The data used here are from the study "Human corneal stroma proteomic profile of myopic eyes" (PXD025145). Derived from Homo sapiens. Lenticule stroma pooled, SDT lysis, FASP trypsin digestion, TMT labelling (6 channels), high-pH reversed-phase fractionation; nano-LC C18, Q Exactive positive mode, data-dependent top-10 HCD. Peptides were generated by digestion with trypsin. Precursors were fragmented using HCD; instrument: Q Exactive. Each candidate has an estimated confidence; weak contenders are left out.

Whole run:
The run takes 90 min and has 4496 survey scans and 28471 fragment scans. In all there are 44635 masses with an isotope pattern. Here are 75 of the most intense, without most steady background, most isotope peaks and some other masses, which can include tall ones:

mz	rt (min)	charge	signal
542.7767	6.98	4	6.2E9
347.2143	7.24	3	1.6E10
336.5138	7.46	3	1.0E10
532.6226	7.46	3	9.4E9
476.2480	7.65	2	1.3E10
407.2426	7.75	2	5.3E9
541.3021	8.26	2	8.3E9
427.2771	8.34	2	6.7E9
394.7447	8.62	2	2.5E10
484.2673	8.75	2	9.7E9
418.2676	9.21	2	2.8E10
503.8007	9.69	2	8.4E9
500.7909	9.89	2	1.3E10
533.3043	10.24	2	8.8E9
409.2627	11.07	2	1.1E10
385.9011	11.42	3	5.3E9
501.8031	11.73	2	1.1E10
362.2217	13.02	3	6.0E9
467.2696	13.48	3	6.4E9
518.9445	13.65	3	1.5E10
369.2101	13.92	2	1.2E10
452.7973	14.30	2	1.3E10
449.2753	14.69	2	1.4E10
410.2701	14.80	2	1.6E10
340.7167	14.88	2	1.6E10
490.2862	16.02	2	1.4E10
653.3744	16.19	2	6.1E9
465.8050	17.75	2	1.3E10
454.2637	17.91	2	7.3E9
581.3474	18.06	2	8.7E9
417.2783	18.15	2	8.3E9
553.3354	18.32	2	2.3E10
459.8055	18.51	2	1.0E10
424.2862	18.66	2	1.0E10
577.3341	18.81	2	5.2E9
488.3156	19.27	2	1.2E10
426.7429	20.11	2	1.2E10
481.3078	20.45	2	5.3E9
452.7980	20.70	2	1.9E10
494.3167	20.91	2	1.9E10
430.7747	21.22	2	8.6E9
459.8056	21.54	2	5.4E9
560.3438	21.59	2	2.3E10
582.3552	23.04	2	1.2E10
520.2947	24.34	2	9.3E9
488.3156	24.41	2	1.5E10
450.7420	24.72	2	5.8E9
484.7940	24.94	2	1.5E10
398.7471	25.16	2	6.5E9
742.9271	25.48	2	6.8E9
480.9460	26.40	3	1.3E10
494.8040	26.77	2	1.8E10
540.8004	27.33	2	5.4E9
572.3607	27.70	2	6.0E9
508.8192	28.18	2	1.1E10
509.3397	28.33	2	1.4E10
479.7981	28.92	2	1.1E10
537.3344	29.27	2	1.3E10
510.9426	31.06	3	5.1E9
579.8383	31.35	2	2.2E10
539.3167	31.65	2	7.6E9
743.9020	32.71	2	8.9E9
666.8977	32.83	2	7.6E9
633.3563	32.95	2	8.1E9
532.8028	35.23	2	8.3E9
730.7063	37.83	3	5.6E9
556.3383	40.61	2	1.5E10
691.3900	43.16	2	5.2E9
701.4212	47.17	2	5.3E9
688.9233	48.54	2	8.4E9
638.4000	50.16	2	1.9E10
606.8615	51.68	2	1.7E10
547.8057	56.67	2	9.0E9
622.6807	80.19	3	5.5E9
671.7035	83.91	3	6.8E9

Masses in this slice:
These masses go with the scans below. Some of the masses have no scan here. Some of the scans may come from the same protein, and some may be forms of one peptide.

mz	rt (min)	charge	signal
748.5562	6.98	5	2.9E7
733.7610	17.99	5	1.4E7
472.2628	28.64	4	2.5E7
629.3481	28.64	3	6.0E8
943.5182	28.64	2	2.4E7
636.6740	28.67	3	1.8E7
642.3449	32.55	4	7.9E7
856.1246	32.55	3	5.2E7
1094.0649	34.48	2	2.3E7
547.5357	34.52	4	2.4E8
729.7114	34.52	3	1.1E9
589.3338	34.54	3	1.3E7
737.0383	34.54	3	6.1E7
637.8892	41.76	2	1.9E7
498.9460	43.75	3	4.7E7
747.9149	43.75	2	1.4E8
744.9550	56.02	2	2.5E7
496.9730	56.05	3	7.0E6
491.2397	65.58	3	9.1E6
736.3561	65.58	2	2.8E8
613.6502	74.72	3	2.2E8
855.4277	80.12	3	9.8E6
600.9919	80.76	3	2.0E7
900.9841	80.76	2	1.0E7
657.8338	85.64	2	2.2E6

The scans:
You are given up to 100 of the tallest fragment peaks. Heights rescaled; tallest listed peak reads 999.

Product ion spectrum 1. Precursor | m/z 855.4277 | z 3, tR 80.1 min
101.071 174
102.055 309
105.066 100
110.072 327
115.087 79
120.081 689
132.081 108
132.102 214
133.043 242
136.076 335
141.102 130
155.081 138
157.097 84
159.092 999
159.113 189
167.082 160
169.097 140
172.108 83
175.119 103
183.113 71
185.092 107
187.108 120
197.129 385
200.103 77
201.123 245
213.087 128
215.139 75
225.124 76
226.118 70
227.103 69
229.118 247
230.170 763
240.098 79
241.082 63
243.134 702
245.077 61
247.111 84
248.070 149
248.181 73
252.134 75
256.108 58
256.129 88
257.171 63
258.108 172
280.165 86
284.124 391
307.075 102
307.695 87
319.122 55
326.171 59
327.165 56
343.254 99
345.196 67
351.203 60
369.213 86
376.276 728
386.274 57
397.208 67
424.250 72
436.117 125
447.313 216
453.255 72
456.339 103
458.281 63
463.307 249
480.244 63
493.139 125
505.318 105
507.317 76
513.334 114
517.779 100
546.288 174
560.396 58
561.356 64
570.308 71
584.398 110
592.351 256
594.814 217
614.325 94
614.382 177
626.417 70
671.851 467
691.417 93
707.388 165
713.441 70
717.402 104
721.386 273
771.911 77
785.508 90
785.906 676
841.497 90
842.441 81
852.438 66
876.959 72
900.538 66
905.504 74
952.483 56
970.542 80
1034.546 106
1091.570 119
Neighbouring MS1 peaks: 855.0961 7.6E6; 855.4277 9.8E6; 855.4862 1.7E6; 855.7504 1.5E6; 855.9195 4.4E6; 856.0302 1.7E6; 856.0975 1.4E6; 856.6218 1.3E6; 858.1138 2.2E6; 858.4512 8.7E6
Top hit: [TMT6plex]-RLDYQEGPPGVEISC[Carbamidomethyl]WSVEL picked at isotope +1
Probability: 99%
Protein: Inter-alpha-trypsin inhibitor heavy chain H4 (ITIH4, Q14624)
Assignments: 132.102 (y1) | 386.274 (b1) | 614.382 (b3) | 307.695 (b3^2) | 905.504 (b5) | 453.255 (b5^2) | 1034.546 (b6) | 517.779 (b6^2) | 1091.570 (b7) | 546.288 (b7^2) | 594.814 (b8^2) | 671.851 (b10^2) | 721.386 (b11^2) | 785.906 (b12^2) | 842.441 (b13^2) | 243.134 (y2-H2O) | 876.959 (b14-H2O^2) | 252.134 (int(GPP)) | 284.124 (int(EGP)) | 351.203 (int(PPGV)) | 480.244 (int(PPGVE)) | 101.071 (immonium Q) | 102.055 (immonium E) | 133.043 (immonium C(cam)) | 136.076 (immonium Y) | 159.092 (immonium W) | 230.170 (whole tag)

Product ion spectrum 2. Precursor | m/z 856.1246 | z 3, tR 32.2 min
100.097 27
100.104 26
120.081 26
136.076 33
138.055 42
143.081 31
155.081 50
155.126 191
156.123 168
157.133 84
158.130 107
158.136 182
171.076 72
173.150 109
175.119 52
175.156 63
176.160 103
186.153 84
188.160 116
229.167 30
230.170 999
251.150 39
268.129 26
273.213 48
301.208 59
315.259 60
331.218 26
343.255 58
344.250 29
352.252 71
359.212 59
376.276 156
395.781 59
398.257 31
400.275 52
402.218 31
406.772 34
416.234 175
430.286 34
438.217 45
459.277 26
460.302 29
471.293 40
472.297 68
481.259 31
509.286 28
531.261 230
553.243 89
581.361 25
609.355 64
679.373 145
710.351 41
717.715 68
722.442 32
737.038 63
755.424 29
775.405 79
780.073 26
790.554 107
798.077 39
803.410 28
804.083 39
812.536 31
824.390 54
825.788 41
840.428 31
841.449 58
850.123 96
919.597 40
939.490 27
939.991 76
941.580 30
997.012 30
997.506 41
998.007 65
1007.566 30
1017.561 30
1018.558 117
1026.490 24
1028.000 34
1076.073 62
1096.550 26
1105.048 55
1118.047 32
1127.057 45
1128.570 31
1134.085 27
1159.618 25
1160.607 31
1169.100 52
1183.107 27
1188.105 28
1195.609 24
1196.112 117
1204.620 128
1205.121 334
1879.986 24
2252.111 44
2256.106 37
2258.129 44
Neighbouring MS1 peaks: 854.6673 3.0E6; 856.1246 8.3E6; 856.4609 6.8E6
Top hit: [TMT6plex]-ADDK[TMT6plex]ETC[Carbamidomethyl]FAEEGK[TMT6plex]K[TMT6plex] + a sodium ion in place of a proton (+21.982 Da) (site open)
Probability: 90%
Protein: Albumin (ALB, P02768)
Assignments: 376.276 (y1) | 790.554 (y3) | 395.781 (y3^2) | 919.597 (y4) | 460.302 (y4^2) | 775.405 (y9^2) | 1018.558 (y11^2) | 679.373 (y11^3) | 1076.073 (y12^2) | 717.715 (y12^3) | 301.208 (b1) | 416.234 (b2) | 531.261 (b3) | 1017.561 (b5) | 509.286 (b5^2) | 824.390 (b10^2) | 273.213 (a1) | 850.123 (p-H2O^3) | 120.081 (immonium F) | 230.170 (whole tag)

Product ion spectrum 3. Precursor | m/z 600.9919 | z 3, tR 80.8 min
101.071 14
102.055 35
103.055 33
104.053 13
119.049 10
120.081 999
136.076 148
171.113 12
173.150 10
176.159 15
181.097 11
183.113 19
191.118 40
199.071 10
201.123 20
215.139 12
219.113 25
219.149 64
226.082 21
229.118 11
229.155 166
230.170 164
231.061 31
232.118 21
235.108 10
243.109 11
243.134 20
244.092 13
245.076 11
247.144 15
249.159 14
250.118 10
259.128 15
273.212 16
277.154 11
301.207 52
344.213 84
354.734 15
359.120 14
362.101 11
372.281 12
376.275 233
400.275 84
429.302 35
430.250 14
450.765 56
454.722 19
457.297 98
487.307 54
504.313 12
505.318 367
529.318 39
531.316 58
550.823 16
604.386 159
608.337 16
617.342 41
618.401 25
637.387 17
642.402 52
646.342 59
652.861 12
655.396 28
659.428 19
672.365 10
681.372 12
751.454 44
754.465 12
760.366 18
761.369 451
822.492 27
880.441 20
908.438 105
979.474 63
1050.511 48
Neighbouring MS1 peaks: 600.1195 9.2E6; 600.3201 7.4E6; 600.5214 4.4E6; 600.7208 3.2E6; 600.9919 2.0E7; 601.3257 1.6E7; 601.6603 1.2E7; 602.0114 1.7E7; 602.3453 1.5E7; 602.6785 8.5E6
Top hit: [TMT6plex]-AVMDDFAAFVEK[TMT6plex]
Probability: 99%
Protein: Albumin (ALB, P02768)
Assignments: 376.275 (y1) | 505.318 (y2) | 604.386 (y3) | 751.454 (y4) | 822.492 (y5) | 301.207 (b1) | 400.275 (b2) | 531.316 (b3) | 646.342 (b4) | 761.369 (b5) | 908.438 (b6) | 979.474 (b7) | 1050.511 (b8) | 487.307 (y2-H2O) | 273.212 (a1) | 372.281 (a2) | 880.441 (a6) | 191.118 (int(FA-CO)) | 201.123 (int(VE-CO)) | 219.113 (int(FA)) | 219.149 (int(FV-CO)) | 229.118 (int(VE)) | 231.061 (int(DD)) | 247.144 (int(FV)) | 362.101 (int(MDD)) | 102.055 (immonium E) | 104.053 (immonium M) | 120.081 (immonium F) | 230.170 (whole tag)

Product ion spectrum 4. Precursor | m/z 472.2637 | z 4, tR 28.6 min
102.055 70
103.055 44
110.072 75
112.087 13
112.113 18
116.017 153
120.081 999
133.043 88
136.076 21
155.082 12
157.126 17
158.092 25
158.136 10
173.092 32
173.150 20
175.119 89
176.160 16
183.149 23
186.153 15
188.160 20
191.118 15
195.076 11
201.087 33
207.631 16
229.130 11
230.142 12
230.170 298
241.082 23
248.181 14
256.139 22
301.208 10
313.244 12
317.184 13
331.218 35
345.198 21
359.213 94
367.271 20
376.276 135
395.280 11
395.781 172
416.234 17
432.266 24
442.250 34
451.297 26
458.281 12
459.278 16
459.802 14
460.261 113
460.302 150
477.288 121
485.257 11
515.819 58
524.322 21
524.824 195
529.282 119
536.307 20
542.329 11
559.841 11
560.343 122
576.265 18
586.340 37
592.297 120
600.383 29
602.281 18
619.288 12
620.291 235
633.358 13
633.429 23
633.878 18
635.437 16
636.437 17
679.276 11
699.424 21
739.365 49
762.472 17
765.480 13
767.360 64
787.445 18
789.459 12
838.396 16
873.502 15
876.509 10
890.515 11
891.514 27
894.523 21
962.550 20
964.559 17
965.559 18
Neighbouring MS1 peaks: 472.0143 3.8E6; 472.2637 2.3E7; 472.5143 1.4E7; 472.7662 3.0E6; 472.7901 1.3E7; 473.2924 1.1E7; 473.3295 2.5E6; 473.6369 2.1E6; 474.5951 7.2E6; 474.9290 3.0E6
Compared with scan 2, this peptide measures about 680.33 Da lighter. The peaks in common include that scan's y1, y3^2 and y4^2.
Top hit: [TMT6plex]-ETC[Carbamidomethyl]FAEEGK[TMT6plex]K[TMT6plex]
Probability: 99%
Protein: Albumin (ALB, P02768)
Assignments: 376.276 (y1) | 367.271 (y2^2) | 395.781 (y3^2) | 460.302 (y4^2) | 524.824 (y5^2) | 560.343 (y6^2) | 633.878 (y7^2) | 359.213 (b1) | 460.261 (b2) | 620.291 (b3) | 767.360 (b4) | 838.396 (b5) | 451.297 (y4-H2O^2) | 515.819 (y5-H2O^2) | 442.250 (b2-H2O) | 602.281 (b3-H2O) | 331.218 (a1) | 432.266 (a2) | 592.297 (a3) | 739.365 (a4) | 173.092 (int(AE-CO)) | 201.087 (int(AE)) | 102.055 (immonium E) | 120.081 (immonium F) | 133.043 (immonium C(cam)) | 230.170 (whole tag)

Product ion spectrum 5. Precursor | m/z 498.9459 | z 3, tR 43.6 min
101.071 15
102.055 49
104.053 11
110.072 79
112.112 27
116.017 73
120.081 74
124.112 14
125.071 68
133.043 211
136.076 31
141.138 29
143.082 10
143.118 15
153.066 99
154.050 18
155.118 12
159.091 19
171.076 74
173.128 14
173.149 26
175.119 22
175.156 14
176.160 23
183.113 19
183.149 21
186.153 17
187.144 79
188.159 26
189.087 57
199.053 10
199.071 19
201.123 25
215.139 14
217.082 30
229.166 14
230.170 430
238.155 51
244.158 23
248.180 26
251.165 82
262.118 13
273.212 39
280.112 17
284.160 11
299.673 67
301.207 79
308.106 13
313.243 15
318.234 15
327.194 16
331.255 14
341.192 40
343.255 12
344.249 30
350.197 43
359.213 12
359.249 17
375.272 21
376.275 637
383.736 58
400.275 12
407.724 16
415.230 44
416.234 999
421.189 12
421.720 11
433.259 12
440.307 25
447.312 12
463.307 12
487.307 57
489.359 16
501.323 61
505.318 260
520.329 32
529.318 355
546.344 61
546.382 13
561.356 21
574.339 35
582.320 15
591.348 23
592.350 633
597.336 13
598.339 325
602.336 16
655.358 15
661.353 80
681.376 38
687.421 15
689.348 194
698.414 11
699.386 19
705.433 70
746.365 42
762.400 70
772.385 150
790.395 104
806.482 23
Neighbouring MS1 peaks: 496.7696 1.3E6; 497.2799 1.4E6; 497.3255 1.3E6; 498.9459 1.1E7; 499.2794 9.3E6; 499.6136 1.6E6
Top hit: [TMT6plex]-ADIC[Carbamidomethyl]TLSEK[TMT6plex]
Probability: 99%
Protein: Albumin (ALB, P02768)
Assignments: 376.275 (y1) | 505.318 (y2) | 592.350 (y3) | 705.433 (y4) | 806.482 (y5) | 301.207 (b1) | 416.234 (b2) | 529.318 (b3) | 689.348 (b4) | 790.395 (b5) | 359.249 (y1-NH3) | 487.307 (y2-H2O) | 244.158 (y2-H2O^2) | 574.339 (y3-H2O) | 687.421 (y4-H2O) | 772.385 (b5-H2O) | 273.212 (a1) | 501.323 (a3) | 661.353 (a4) | 762.400 (a5) | 173.128 (int(LS-CO)) | 183.113 (int(LS-H2O)) | 187.144 (int(TL-CO)) | 189.087 (int(SE-CO)) | 199.071 (int(SE-H2O)) | 201.123 (int(LS)) | 215.139 (int(TL)) | 217.082 (int(SE)) | 102.055 (immonium E) | 133.043 (immonium C(cam)) | 230.170 (whole tag)

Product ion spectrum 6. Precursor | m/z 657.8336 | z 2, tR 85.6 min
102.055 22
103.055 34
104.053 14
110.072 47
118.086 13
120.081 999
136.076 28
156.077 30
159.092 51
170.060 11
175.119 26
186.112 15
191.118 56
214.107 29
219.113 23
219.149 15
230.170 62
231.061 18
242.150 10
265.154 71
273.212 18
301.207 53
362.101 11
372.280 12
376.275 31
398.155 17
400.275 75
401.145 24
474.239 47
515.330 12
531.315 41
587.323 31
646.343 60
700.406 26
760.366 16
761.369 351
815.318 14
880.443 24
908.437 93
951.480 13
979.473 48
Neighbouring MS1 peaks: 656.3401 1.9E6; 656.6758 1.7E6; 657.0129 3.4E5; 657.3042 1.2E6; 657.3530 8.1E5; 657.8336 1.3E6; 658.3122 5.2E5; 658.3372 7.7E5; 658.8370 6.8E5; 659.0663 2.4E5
Against scan 3, this peptide measures about 486.30 Da lighter. Recurring here: that scan's b1, b2, b3, b4, b5, b6 and b7. Shifted by that mass: that scan's y3 to 118.086 (y1 here), y4 to 265.154 (y2 here).
Top hit: [TMT6plex]-AVMDDFAAFV
Probability: 99%
Protein: Albumin (ALB, P02768)
Assignments: 118.086 (y1) | 265.154 (y2) | 301.207 (b1) | 400.275 (b2) | 531.315 (b3) | 646.343 (b4) | 761.369 (b5) | 908.437 (b6) | 979.473 (b7) | 273.212 (a1) | 372.280 (a2) | 880.443 (a6) | 951.480 (a7) | 191.118 (int(FA-CO)) | 219.113 (int(FA)) | 231.061 (int(DD)) | 362.101 (int(MDD)) | 104.053 (immonium M) | 120.081 (immonium F) | 230.170 (whole tag)

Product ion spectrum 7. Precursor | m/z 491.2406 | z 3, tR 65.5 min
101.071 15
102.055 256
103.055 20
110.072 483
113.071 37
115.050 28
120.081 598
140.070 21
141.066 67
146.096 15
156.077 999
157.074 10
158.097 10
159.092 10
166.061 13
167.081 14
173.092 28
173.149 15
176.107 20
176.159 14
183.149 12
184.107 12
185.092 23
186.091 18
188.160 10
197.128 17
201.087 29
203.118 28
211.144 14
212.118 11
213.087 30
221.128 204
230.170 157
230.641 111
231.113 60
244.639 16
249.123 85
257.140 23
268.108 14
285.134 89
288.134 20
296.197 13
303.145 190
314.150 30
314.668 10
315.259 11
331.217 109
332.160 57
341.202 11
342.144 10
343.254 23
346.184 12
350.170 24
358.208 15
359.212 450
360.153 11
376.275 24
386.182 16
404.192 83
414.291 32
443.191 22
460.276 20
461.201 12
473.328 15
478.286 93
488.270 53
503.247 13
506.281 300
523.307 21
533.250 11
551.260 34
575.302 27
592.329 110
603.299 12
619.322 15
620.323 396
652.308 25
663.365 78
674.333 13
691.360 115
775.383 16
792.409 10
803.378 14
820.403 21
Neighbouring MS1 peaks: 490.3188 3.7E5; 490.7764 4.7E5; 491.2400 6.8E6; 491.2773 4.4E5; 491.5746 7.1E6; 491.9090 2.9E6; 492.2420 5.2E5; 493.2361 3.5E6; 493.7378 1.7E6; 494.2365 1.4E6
Top hit: [TMT6plex]-EFNAETFTFH
Probability: 99%
Protein: Albumin (ALB, P02768)
Assignments: 156.077 (y1) | 303.145 (y2) | 404.192 (y3) | 551.260 (y4) | 652.308 (y5) | 359.212 (b1) | 506.281 (b2) | 620.323 (b3) | 691.360 (b4) | 820.403 (b5) | 285.134 (y2-H2O) | 386.182 (y3-H2O) | 533.250 (y4-H2O) | 488.270 (b2-H2O) | 603.299 (b3-NH3) | 674.333 (b4-NH3) | 803.378 (b5-NH3) | 331.217 (a1) | 478.286 (a2) | 592.329 (a3) | 663.365 (a4) | 792.409 (a5) | 173.092 (int(AE-CO)) | 201.087 (int(AE)) | 221.128 (int(TF-CO)) | 231.113 (int(TF-H2O)) | 249.123 (int(TF)) | 332.160 (int(TFT-H2O)) | 350.170 (int(TFT)) | 102.055 (immonium E) | 110.072 (immonium H) | 120.081 (immonium F) | 230.170 (whole tag)

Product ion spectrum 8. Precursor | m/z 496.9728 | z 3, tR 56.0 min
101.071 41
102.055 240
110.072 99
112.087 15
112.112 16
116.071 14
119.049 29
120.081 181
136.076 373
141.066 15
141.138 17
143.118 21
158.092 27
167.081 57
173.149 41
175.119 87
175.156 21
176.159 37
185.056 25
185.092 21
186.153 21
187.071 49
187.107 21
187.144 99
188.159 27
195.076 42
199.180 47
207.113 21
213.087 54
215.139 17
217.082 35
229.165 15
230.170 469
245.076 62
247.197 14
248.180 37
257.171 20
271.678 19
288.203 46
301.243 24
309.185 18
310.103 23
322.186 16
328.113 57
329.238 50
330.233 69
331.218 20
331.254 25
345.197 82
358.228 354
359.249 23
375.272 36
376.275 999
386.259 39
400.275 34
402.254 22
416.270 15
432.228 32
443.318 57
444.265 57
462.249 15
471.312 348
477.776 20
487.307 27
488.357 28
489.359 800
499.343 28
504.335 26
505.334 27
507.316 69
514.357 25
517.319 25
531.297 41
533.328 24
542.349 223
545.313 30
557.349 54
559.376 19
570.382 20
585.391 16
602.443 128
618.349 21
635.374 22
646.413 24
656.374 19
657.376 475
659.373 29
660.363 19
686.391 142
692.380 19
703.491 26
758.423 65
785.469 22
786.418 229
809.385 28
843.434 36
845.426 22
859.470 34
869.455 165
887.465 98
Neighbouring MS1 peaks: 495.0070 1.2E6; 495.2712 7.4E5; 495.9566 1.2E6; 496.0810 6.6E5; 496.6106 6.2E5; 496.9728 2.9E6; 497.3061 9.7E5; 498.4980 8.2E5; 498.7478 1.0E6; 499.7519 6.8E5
Top hit: [TMT6plex]-QLADETLLK[TMT6plex]
Probability: 99%
Protein: Lamin-B1 (LMNB1, P20700)
Assignments: 376.275 (y1) | 489.359 (y2) | 602.443 (y3) | 703.491 (y4) | 358.228 (b1) | 471.312 (b2) | 542.349 (b3) | 657.376 (b4) | 786.418 (b5) | 887.465 (b6) | 359.249 (y1-NH3) | 869.455 (b6-H2O) | 330.233 (a1) | 443.318 (a2) | 514.357 (a3) | 758.423 (a5) | 859.470 (a6) | 187.071 (int(AD)) | 187.144 (int(TL-CO)) | 215.139 (int(TL)) | 217.082 (int(DE-CO)) | 245.076 (int(DE)) | 101.071 (immonium Q) | 102.055 (immonium E) | 230.170 (whole tag)

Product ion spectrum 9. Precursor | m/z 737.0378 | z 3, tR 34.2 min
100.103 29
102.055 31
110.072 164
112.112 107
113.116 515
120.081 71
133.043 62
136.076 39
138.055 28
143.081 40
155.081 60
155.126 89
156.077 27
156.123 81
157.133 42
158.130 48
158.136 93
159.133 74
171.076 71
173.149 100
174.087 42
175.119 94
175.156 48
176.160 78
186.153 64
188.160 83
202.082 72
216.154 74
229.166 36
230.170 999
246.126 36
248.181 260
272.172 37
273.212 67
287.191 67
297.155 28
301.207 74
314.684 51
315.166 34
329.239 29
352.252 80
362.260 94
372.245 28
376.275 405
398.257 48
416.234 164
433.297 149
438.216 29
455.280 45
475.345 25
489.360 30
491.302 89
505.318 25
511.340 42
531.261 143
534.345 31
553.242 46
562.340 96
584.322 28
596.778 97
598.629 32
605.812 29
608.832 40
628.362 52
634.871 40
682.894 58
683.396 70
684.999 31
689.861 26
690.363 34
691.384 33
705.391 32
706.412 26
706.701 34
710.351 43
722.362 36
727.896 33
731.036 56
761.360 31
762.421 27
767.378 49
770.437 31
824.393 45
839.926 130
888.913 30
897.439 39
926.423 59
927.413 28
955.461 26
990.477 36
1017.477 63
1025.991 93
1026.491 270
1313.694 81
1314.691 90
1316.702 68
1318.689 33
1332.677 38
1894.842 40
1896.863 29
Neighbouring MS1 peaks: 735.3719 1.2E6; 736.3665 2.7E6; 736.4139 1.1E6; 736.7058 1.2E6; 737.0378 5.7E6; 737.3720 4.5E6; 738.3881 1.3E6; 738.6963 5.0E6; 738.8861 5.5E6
Against scan 2, this peptide measures about 357.26 Da lighter. Shared peaks include that scan's b1, b2, b3, b10^2 and y1. Moved by the same mass, divided by the ion's charge: scan 2's y3 to 433.297 (y2 here), y4 to 562.340 (y3 here), y11^2 to 839.926 (y10^2 here), y12^2 to 897.439 (y11^2 here), y12^3 to 598.629 (y11^3 here).
Top hit: [TMT6plex]-ADDK[TMT6plex]ETC[Carbamidomethyl]FAEEGK[TMT6plex] with a sodium ion in place of a proton (+21.982 Da); the site is not settled
Probability: 90%
Protein: Albumin (ALB, P02768)
Assignments: 376.275 (y1) | 433.297 (y2) | 562.340 (y3) | 691.384 (y4) | 762.421 (y5) | 839.926 (y10^2) | 897.439 (y11^2) | 598.629 (y11^3) | 301.207 (b1) | 416.234 (b2) | 531.261 (b3) | 824.393 (b10^2) | 888.913 (b11^2) | 273.212 (a1) | 731.036 (p-H2O^3) | 102.055 (immonium E) | 120.081 (immonium F) | 133.043 (immonium C(cam)) | 230.170 (whole tag)

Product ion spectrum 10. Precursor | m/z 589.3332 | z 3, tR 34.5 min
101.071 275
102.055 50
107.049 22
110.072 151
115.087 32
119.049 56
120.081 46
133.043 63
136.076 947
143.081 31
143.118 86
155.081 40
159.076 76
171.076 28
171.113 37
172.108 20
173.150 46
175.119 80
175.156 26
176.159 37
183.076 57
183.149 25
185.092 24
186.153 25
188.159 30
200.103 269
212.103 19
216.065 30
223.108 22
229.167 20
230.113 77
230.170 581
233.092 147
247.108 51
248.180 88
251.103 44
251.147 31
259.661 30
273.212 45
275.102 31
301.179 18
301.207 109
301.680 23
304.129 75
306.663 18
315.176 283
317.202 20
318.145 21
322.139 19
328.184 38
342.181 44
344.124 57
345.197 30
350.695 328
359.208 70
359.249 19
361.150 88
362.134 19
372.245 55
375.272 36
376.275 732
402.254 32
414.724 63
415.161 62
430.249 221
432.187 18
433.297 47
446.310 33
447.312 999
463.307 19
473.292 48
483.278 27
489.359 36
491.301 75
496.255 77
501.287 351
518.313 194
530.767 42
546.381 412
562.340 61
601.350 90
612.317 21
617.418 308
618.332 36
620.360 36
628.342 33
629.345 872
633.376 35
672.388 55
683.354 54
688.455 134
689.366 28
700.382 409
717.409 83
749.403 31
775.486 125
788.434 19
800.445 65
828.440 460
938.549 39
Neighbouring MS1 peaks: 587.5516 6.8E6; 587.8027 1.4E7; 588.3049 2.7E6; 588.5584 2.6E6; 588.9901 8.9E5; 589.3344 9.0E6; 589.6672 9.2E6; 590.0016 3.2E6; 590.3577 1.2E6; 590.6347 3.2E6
Top hit: [TMT6plex]-AEAQAQYSAAVAK[TMT6plex]
Probability: 99%
Protein: Inter-alpha-trypsin inhibitor heavy chain H4 (ITIH4, Q14624)
Assignments: 376.275 (y1) | 447.312 (y2) | 546.381 (y3) | 617.418 (y4) | 688.455 (y5) | 775.486 (y6) | 938.549 (y7) | 301.207 (b1) | 430.249 (b2) | 501.287 (b3) | 629.345 (b4) | 700.382 (b5) | 828.440 (b6) | 359.249 (y1-NH3) | 483.278 (b3-H2O) | 612.317 (b4-NH3) | 683.354 (b5-NH3) | 273.212 (a1) | 402.254 (a2) | 473.292 (a3) | 601.350 (a4) | 672.388 (a5) | 800.445 (a6) | 115.087 (int(AA-CO)) | 143.081 (int(AA)) | 143.118 (int(AV-CO)) | 159.076 (int(SA)) | 171.113 (int(AV)) | 172.108 (int(AQ-CO)) | 200.103 (int(AQ)) | 212.103 (int(SAA-H2O)) | 223.108 (int(YS-CO)) | 230.113 (int(SAA)) | 233.092 (int(YS-H2O)) | 251.103 (int(YS)) | 304.129 (int(YSA-H2O)) | 322.139 (int(YSA)) | 101.071 (immonium Q) | 102.055 (immonium E) | 136.076 (immonium Y) | 230.170 (whole tag)

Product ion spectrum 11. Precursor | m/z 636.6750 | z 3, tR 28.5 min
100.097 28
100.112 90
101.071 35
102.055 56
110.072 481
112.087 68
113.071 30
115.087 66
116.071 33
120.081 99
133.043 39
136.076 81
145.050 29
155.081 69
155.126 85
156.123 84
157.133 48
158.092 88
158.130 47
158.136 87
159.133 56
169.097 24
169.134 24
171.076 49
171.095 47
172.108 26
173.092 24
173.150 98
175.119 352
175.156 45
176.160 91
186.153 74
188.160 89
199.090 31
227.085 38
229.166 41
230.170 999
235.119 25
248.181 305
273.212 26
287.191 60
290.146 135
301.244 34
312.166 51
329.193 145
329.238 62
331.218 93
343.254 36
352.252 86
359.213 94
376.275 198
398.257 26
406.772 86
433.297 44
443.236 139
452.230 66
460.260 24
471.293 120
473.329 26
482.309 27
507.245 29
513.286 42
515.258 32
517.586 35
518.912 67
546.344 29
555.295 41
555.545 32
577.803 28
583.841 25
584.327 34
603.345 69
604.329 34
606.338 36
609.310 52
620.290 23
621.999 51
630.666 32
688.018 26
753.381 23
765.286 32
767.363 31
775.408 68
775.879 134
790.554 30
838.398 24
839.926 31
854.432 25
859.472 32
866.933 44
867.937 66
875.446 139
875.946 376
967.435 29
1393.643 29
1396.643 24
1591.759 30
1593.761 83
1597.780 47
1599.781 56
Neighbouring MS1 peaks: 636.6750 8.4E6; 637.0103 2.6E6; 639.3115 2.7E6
Top hit: [TMT6plex]-ETC[Carbamidomethyl]FAEEGK[TMT6plex]K[TMT6plex] and a sodium ion in place of a proton (+21.982 Da), position not fixed by the fragments
Probability: 40%
Protein: Albumin (ALB, P02768), if the peptide is right
Assignments: 376.275 (y1) | 790.554 (y3) | 471.293 (y4^2) | 775.408 (y9^2) | 359.213 (b1) | 460.260 (b2) | 620.290 (b3) | 767.363 (b4) | 838.398 (b5) | 967.435 (b6) | 331.218 (a1) | 630.666 (p-H2O^3) | 102.055 (immonium E) | 120.081 (immonium F) | 133.043 (immonium C(cam)) | 230.170 (whole tag)

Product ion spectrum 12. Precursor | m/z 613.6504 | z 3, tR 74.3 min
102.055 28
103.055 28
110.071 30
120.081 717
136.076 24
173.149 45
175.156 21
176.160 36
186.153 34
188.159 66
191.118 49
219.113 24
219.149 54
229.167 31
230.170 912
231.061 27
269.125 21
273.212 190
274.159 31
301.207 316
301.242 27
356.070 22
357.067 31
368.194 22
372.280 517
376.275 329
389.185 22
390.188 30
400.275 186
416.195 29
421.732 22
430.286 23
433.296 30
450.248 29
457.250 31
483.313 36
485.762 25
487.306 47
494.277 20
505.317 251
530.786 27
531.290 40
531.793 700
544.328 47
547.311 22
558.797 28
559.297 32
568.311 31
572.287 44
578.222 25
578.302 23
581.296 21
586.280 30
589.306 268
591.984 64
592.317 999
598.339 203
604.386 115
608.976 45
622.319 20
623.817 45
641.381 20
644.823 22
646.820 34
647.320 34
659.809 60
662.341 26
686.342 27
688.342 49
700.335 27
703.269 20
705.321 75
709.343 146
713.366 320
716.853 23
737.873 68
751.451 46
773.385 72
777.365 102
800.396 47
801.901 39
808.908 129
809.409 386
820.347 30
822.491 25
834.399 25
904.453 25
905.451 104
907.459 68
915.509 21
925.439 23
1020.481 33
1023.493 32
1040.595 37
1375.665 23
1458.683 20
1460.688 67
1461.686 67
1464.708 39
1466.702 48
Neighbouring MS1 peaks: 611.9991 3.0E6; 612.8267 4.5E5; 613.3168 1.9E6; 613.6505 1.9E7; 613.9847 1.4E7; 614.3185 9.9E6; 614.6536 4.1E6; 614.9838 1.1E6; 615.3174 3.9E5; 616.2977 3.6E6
Top hit: none found

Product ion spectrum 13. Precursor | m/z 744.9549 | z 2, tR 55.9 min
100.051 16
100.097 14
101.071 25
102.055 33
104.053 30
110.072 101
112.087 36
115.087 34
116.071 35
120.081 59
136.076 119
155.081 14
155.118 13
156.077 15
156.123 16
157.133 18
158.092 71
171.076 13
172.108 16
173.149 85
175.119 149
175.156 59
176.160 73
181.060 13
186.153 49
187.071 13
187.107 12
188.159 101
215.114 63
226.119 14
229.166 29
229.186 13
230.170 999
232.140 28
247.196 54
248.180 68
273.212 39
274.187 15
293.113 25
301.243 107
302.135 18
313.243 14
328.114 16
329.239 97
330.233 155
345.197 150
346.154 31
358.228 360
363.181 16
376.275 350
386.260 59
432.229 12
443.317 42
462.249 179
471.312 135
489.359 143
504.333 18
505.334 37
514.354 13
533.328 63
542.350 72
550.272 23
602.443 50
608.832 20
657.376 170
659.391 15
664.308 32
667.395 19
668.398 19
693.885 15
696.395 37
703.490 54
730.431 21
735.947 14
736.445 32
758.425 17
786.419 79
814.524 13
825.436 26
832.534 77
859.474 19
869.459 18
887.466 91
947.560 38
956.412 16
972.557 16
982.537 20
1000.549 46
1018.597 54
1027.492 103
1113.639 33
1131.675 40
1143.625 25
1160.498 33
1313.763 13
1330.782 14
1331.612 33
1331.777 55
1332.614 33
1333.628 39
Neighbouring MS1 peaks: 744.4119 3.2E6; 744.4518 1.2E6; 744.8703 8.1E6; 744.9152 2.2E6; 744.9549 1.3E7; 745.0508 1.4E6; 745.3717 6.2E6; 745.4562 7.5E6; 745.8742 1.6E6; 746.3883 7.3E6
Same neutral mass as scan 8, in a different charge state and at about the same time. Recurring here: scan 8's b3, b4, b5, b6, y1, y2, y3 and y4.
Top hit: [TMT6plex]-QLADETLLK[TMT6plex]
Probability: 99%
Protein: Lamin-B1 (LMNB1, P20700)
Assignments: 376.275 (y1) | 489.359 (y2) | 602.443 (y3) | 703.490 (y4) | 832.534 (y5) | 947.560 (y6) | 1018.597 (y7) | 1131.675 (y8) | 358.228 (b1) | 471.312 (b2) | 542.350 (b3) | 657.376 (b4) | 786.419 (b5) | 887.466 (b6) | 1000.549 (b7) | 1113.639 (b8) | 814.524 (y5-H2O) | 869.459 (b6-H2O) | 982.537 (b7-H2O) | 330.233 (a1) | 443.317 (a2) | 514.354 (a3) | 758.425 (a5) | 859.474 (a6) | 972.557 (a7) | 735.947 (p-H2O^2) | 736.445 (p-NH3^2) | 101.071 (immonium Q) | 102.055 (immonium E) | 230.170 (whole tag)
Probable second peptide in the scan: [TMT6plex]-VGFYESDVMGR (2+), giving 175.119 (y1) | 232.140 (y2) | 363.181 (y3) | 386.260 (b2) | 462.249 (y4) | 533.328 (b3) | 664.308 (y6) | 696.395 (b4) | 825.436 (b5) | 956.412 (y8) | 1027.492 (b7) | 1160.498 (y10)

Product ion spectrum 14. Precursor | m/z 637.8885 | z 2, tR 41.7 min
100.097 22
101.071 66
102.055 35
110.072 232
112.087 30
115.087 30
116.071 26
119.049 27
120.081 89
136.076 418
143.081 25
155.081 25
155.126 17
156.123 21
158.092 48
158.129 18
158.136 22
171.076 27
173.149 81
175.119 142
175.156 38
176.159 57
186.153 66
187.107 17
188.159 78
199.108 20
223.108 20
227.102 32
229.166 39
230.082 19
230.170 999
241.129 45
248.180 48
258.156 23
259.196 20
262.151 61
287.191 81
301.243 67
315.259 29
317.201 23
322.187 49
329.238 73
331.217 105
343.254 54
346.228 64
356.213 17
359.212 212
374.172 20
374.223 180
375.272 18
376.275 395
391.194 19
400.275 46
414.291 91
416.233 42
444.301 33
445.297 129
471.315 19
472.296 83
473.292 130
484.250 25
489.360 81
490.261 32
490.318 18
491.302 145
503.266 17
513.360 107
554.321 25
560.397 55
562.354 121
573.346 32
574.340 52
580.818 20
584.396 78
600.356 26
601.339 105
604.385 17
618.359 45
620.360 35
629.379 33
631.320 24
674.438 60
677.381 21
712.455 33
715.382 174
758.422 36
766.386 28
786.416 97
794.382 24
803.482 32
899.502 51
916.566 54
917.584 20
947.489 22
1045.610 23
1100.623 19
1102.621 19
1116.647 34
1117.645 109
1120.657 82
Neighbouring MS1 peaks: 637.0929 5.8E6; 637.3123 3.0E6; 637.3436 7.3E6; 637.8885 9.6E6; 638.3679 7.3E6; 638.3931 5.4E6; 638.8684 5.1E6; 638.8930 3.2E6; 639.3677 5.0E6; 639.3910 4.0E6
Top hit: [TMT6plex]-ELENALK[TMT6plex]
Probability: 99%
Protein: Complement component C7 (C7, P10643) (or a close relative)
Assignments: 376.275 (y1) | 489.360 (y2) | 560.397 (y3) | 674.438 (y4) | 803.482 (y5) | 916.566 (y6) | 359.212 (b1) | 472.296 (b2) | 601.339 (b3) | 715.382 (b4) | 786.416 (b5) | 899.502 (b6) | 331.217 (a1) | 444.301 (a2) | 573.346 (a3) | 758.422 (a5) | 629.379 (p-NH3^2) | 102.055 (immonium E) | 230.170 (whole tag)

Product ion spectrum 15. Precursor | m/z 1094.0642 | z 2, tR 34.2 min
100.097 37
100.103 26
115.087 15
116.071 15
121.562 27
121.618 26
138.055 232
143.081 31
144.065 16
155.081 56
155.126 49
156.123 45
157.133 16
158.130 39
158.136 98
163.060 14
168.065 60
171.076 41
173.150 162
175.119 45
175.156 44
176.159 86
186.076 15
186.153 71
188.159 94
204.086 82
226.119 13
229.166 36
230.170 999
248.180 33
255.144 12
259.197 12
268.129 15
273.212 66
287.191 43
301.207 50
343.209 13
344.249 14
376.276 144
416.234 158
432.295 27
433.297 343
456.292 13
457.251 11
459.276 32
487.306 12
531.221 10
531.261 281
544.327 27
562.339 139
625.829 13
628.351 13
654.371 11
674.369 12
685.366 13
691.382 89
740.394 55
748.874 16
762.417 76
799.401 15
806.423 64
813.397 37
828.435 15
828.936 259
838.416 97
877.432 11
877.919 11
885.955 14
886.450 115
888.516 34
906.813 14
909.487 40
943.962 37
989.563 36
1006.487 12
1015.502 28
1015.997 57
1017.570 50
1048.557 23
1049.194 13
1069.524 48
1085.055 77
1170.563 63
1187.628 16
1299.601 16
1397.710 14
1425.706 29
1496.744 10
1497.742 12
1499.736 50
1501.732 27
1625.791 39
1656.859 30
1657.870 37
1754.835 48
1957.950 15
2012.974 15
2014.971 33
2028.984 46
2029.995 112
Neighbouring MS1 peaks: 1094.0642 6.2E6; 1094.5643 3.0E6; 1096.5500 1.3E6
Compared with scan 9, the neutral mass is about 21.98 Da lighter. The peaks in common include scan 9's b1, b2, b3, y1, y2, y3, y4 and y5. Moved by the same mass, divided by the ion's charge: scan 9's b10^2 to 813.397, b11^2 to 877.919, y10^2 to 828.936, y11^2 to 886.450.
Top hit: [TMT6plex]-ADDK[TMT6plex]ETC[Carbamidomethyl]FAEEGK[TMT6plex]
Probability: 99%
Protein: Albumin (ALB, P02768)
Assignments: 376.276 (y1) | 433.297 (y2) | 562.339 (y3) | 691.382 (y4) | 762.417 (y5) | 909.487 (y6) | 1069.524 (y7) | 1170.563 (y8) | 1299.601 (y9) | 1656.859 (y10) | 828.936 (y10^2) | 886.450 (y11^2) | 943.962 (y12^2) | 301.207 (b1) | 416.234 (b2) | 531.261 (b3) | 888.516 (b4) | 1017.570 (b5) | 1425.706 (b8) | 1496.744 (b9) | 748.874 (b9^2) | 1625.791 (b10) | 813.397 (b10^2) | 1754.835 (b11) | 877.919 (b11^2) | 544.327 (y3-H2O) | 273.212 (a1) | 989.563 (a5) | 1397.710 (a8) | 1085.055 (p-H2O^2) | 230.170 (whole tag) | 1497.742 (b9+i) | 1657.870 (y10+i)

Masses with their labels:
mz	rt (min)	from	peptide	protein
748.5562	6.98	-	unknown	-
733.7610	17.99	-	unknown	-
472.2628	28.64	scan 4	[TMT6plex]-ETC[Carbamidomethyl]FAEEGK[TMT6plex]K[TMT6plex]	ALB
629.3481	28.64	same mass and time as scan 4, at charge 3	[TMT6plex]-ETC[Carbamidomethyl]FAEEGK[TMT6plex]K[TMT6plex]	ALB
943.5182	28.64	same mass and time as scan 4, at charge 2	[TMT6plex]-ETC[Carbamidomethyl]FAEEGK[TMT6plex]K[TMT6plex]	ALB
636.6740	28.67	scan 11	[TMT6plex]-ETC[Carbamidomethyl]FAEEGK[TMT6plex]K[TMT6plex] plus a sodium ion in place of a proton (+21.982 Da), site not determined (only a guess)	ALB, if the peptide is right
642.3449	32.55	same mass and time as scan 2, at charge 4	[TMT6plex]-ADDK[TMT6plex]ETC[Carbamidomethyl]FAEEGK[TMT6plex]K[TMT6plex] + a sodium ion in place of a proton (+21.982 Da) (site open)	ALB
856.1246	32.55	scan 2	[TMT6plex]-ADDK[TMT6plex]ETC[Carbamidomethyl]FAEEGK[TMT6plex]K[TMT6plex] with a sodium ion in place of a proton (+21.982 Da); the site is not settled	ALB
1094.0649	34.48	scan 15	[TMT6plex]-ADDK[TMT6plex]ETC[Carbamidomethyl]FAEEGK[TMT6plex]	ALB
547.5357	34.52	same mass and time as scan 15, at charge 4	[TMT6plex]-ADDK[TMT6plex]ETC[Carbamidomethyl]FAEEGK[TMT6plex]	ALB
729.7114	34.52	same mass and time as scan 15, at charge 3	[TMT6plex]-ADDK[TMT6plex]ETC[Carbamidomethyl]FAEEGK[TMT6plex]	ALB
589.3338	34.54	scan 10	[TMT6plex]-AEAQAQYSAAVAK[TMT6plex]	ITIH4
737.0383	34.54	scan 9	[TMT6plex]-ADDK[TMT6plex]ETC[Carbamidomethyl]FAEEGK[TMT6plex] plus a sodium ion in place of a proton (+21.982 Da), site not determined	ALB
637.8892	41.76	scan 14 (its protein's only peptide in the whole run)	[TMT6plex]-ELENALK[TMT6plex]	C7 (or a close relative) (rests on one peptide)
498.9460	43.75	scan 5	[TMT6plex]-ADIC[Carbamidomethyl]TLSEK[TMT6plex]	ALB
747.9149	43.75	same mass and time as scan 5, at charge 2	[TMT6plex]-ADIC[Carbamidomethyl]TLSEK[TMT6plex]	ALB
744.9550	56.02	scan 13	[TMT6plex]-QLADETLLK[TMT6plex]	LMNB1
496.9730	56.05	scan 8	[TMT6plex]-QLADETLLK[TMT6plex]	LMNB1
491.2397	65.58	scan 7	[TMT6plex]-EFNAETFTFH	ALB
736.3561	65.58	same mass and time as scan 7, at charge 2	[TMT6plex]-EFNAETFTFH	ALB
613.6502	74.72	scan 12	unknown	-
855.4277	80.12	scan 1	[TMT6plex]-RLDYQEGPPGVEISC[Carbamidomethyl]WSVEL picked at isotope +1	ITIH4
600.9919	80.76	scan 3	[TMT6plex]-AVMDDFAAFVEK[TMT6plex]	ALB
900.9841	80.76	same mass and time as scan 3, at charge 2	[TMT6plex]-AVMDDFAAFVEK[TMT6plex]	ALB
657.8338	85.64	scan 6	[TMT6plex]-AVMDDFAAFV	ALB

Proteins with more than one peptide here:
- Scans 1 and 10: 2 peptides of Inter-alpha-trypsin inhibitor heavy chain H4 (ITIH4, Q14624). These scans cover residues 99-111 and 911-930 of its 930 residues.
- Scans 2, 3, 4, 5, 6, 7, 9 and 15: 7 peptides of Albumin (ALB, P02768). These scans cover residues 525-543, 570-581 and 585-598 of its 609 residues. Scan 11 may belong here too.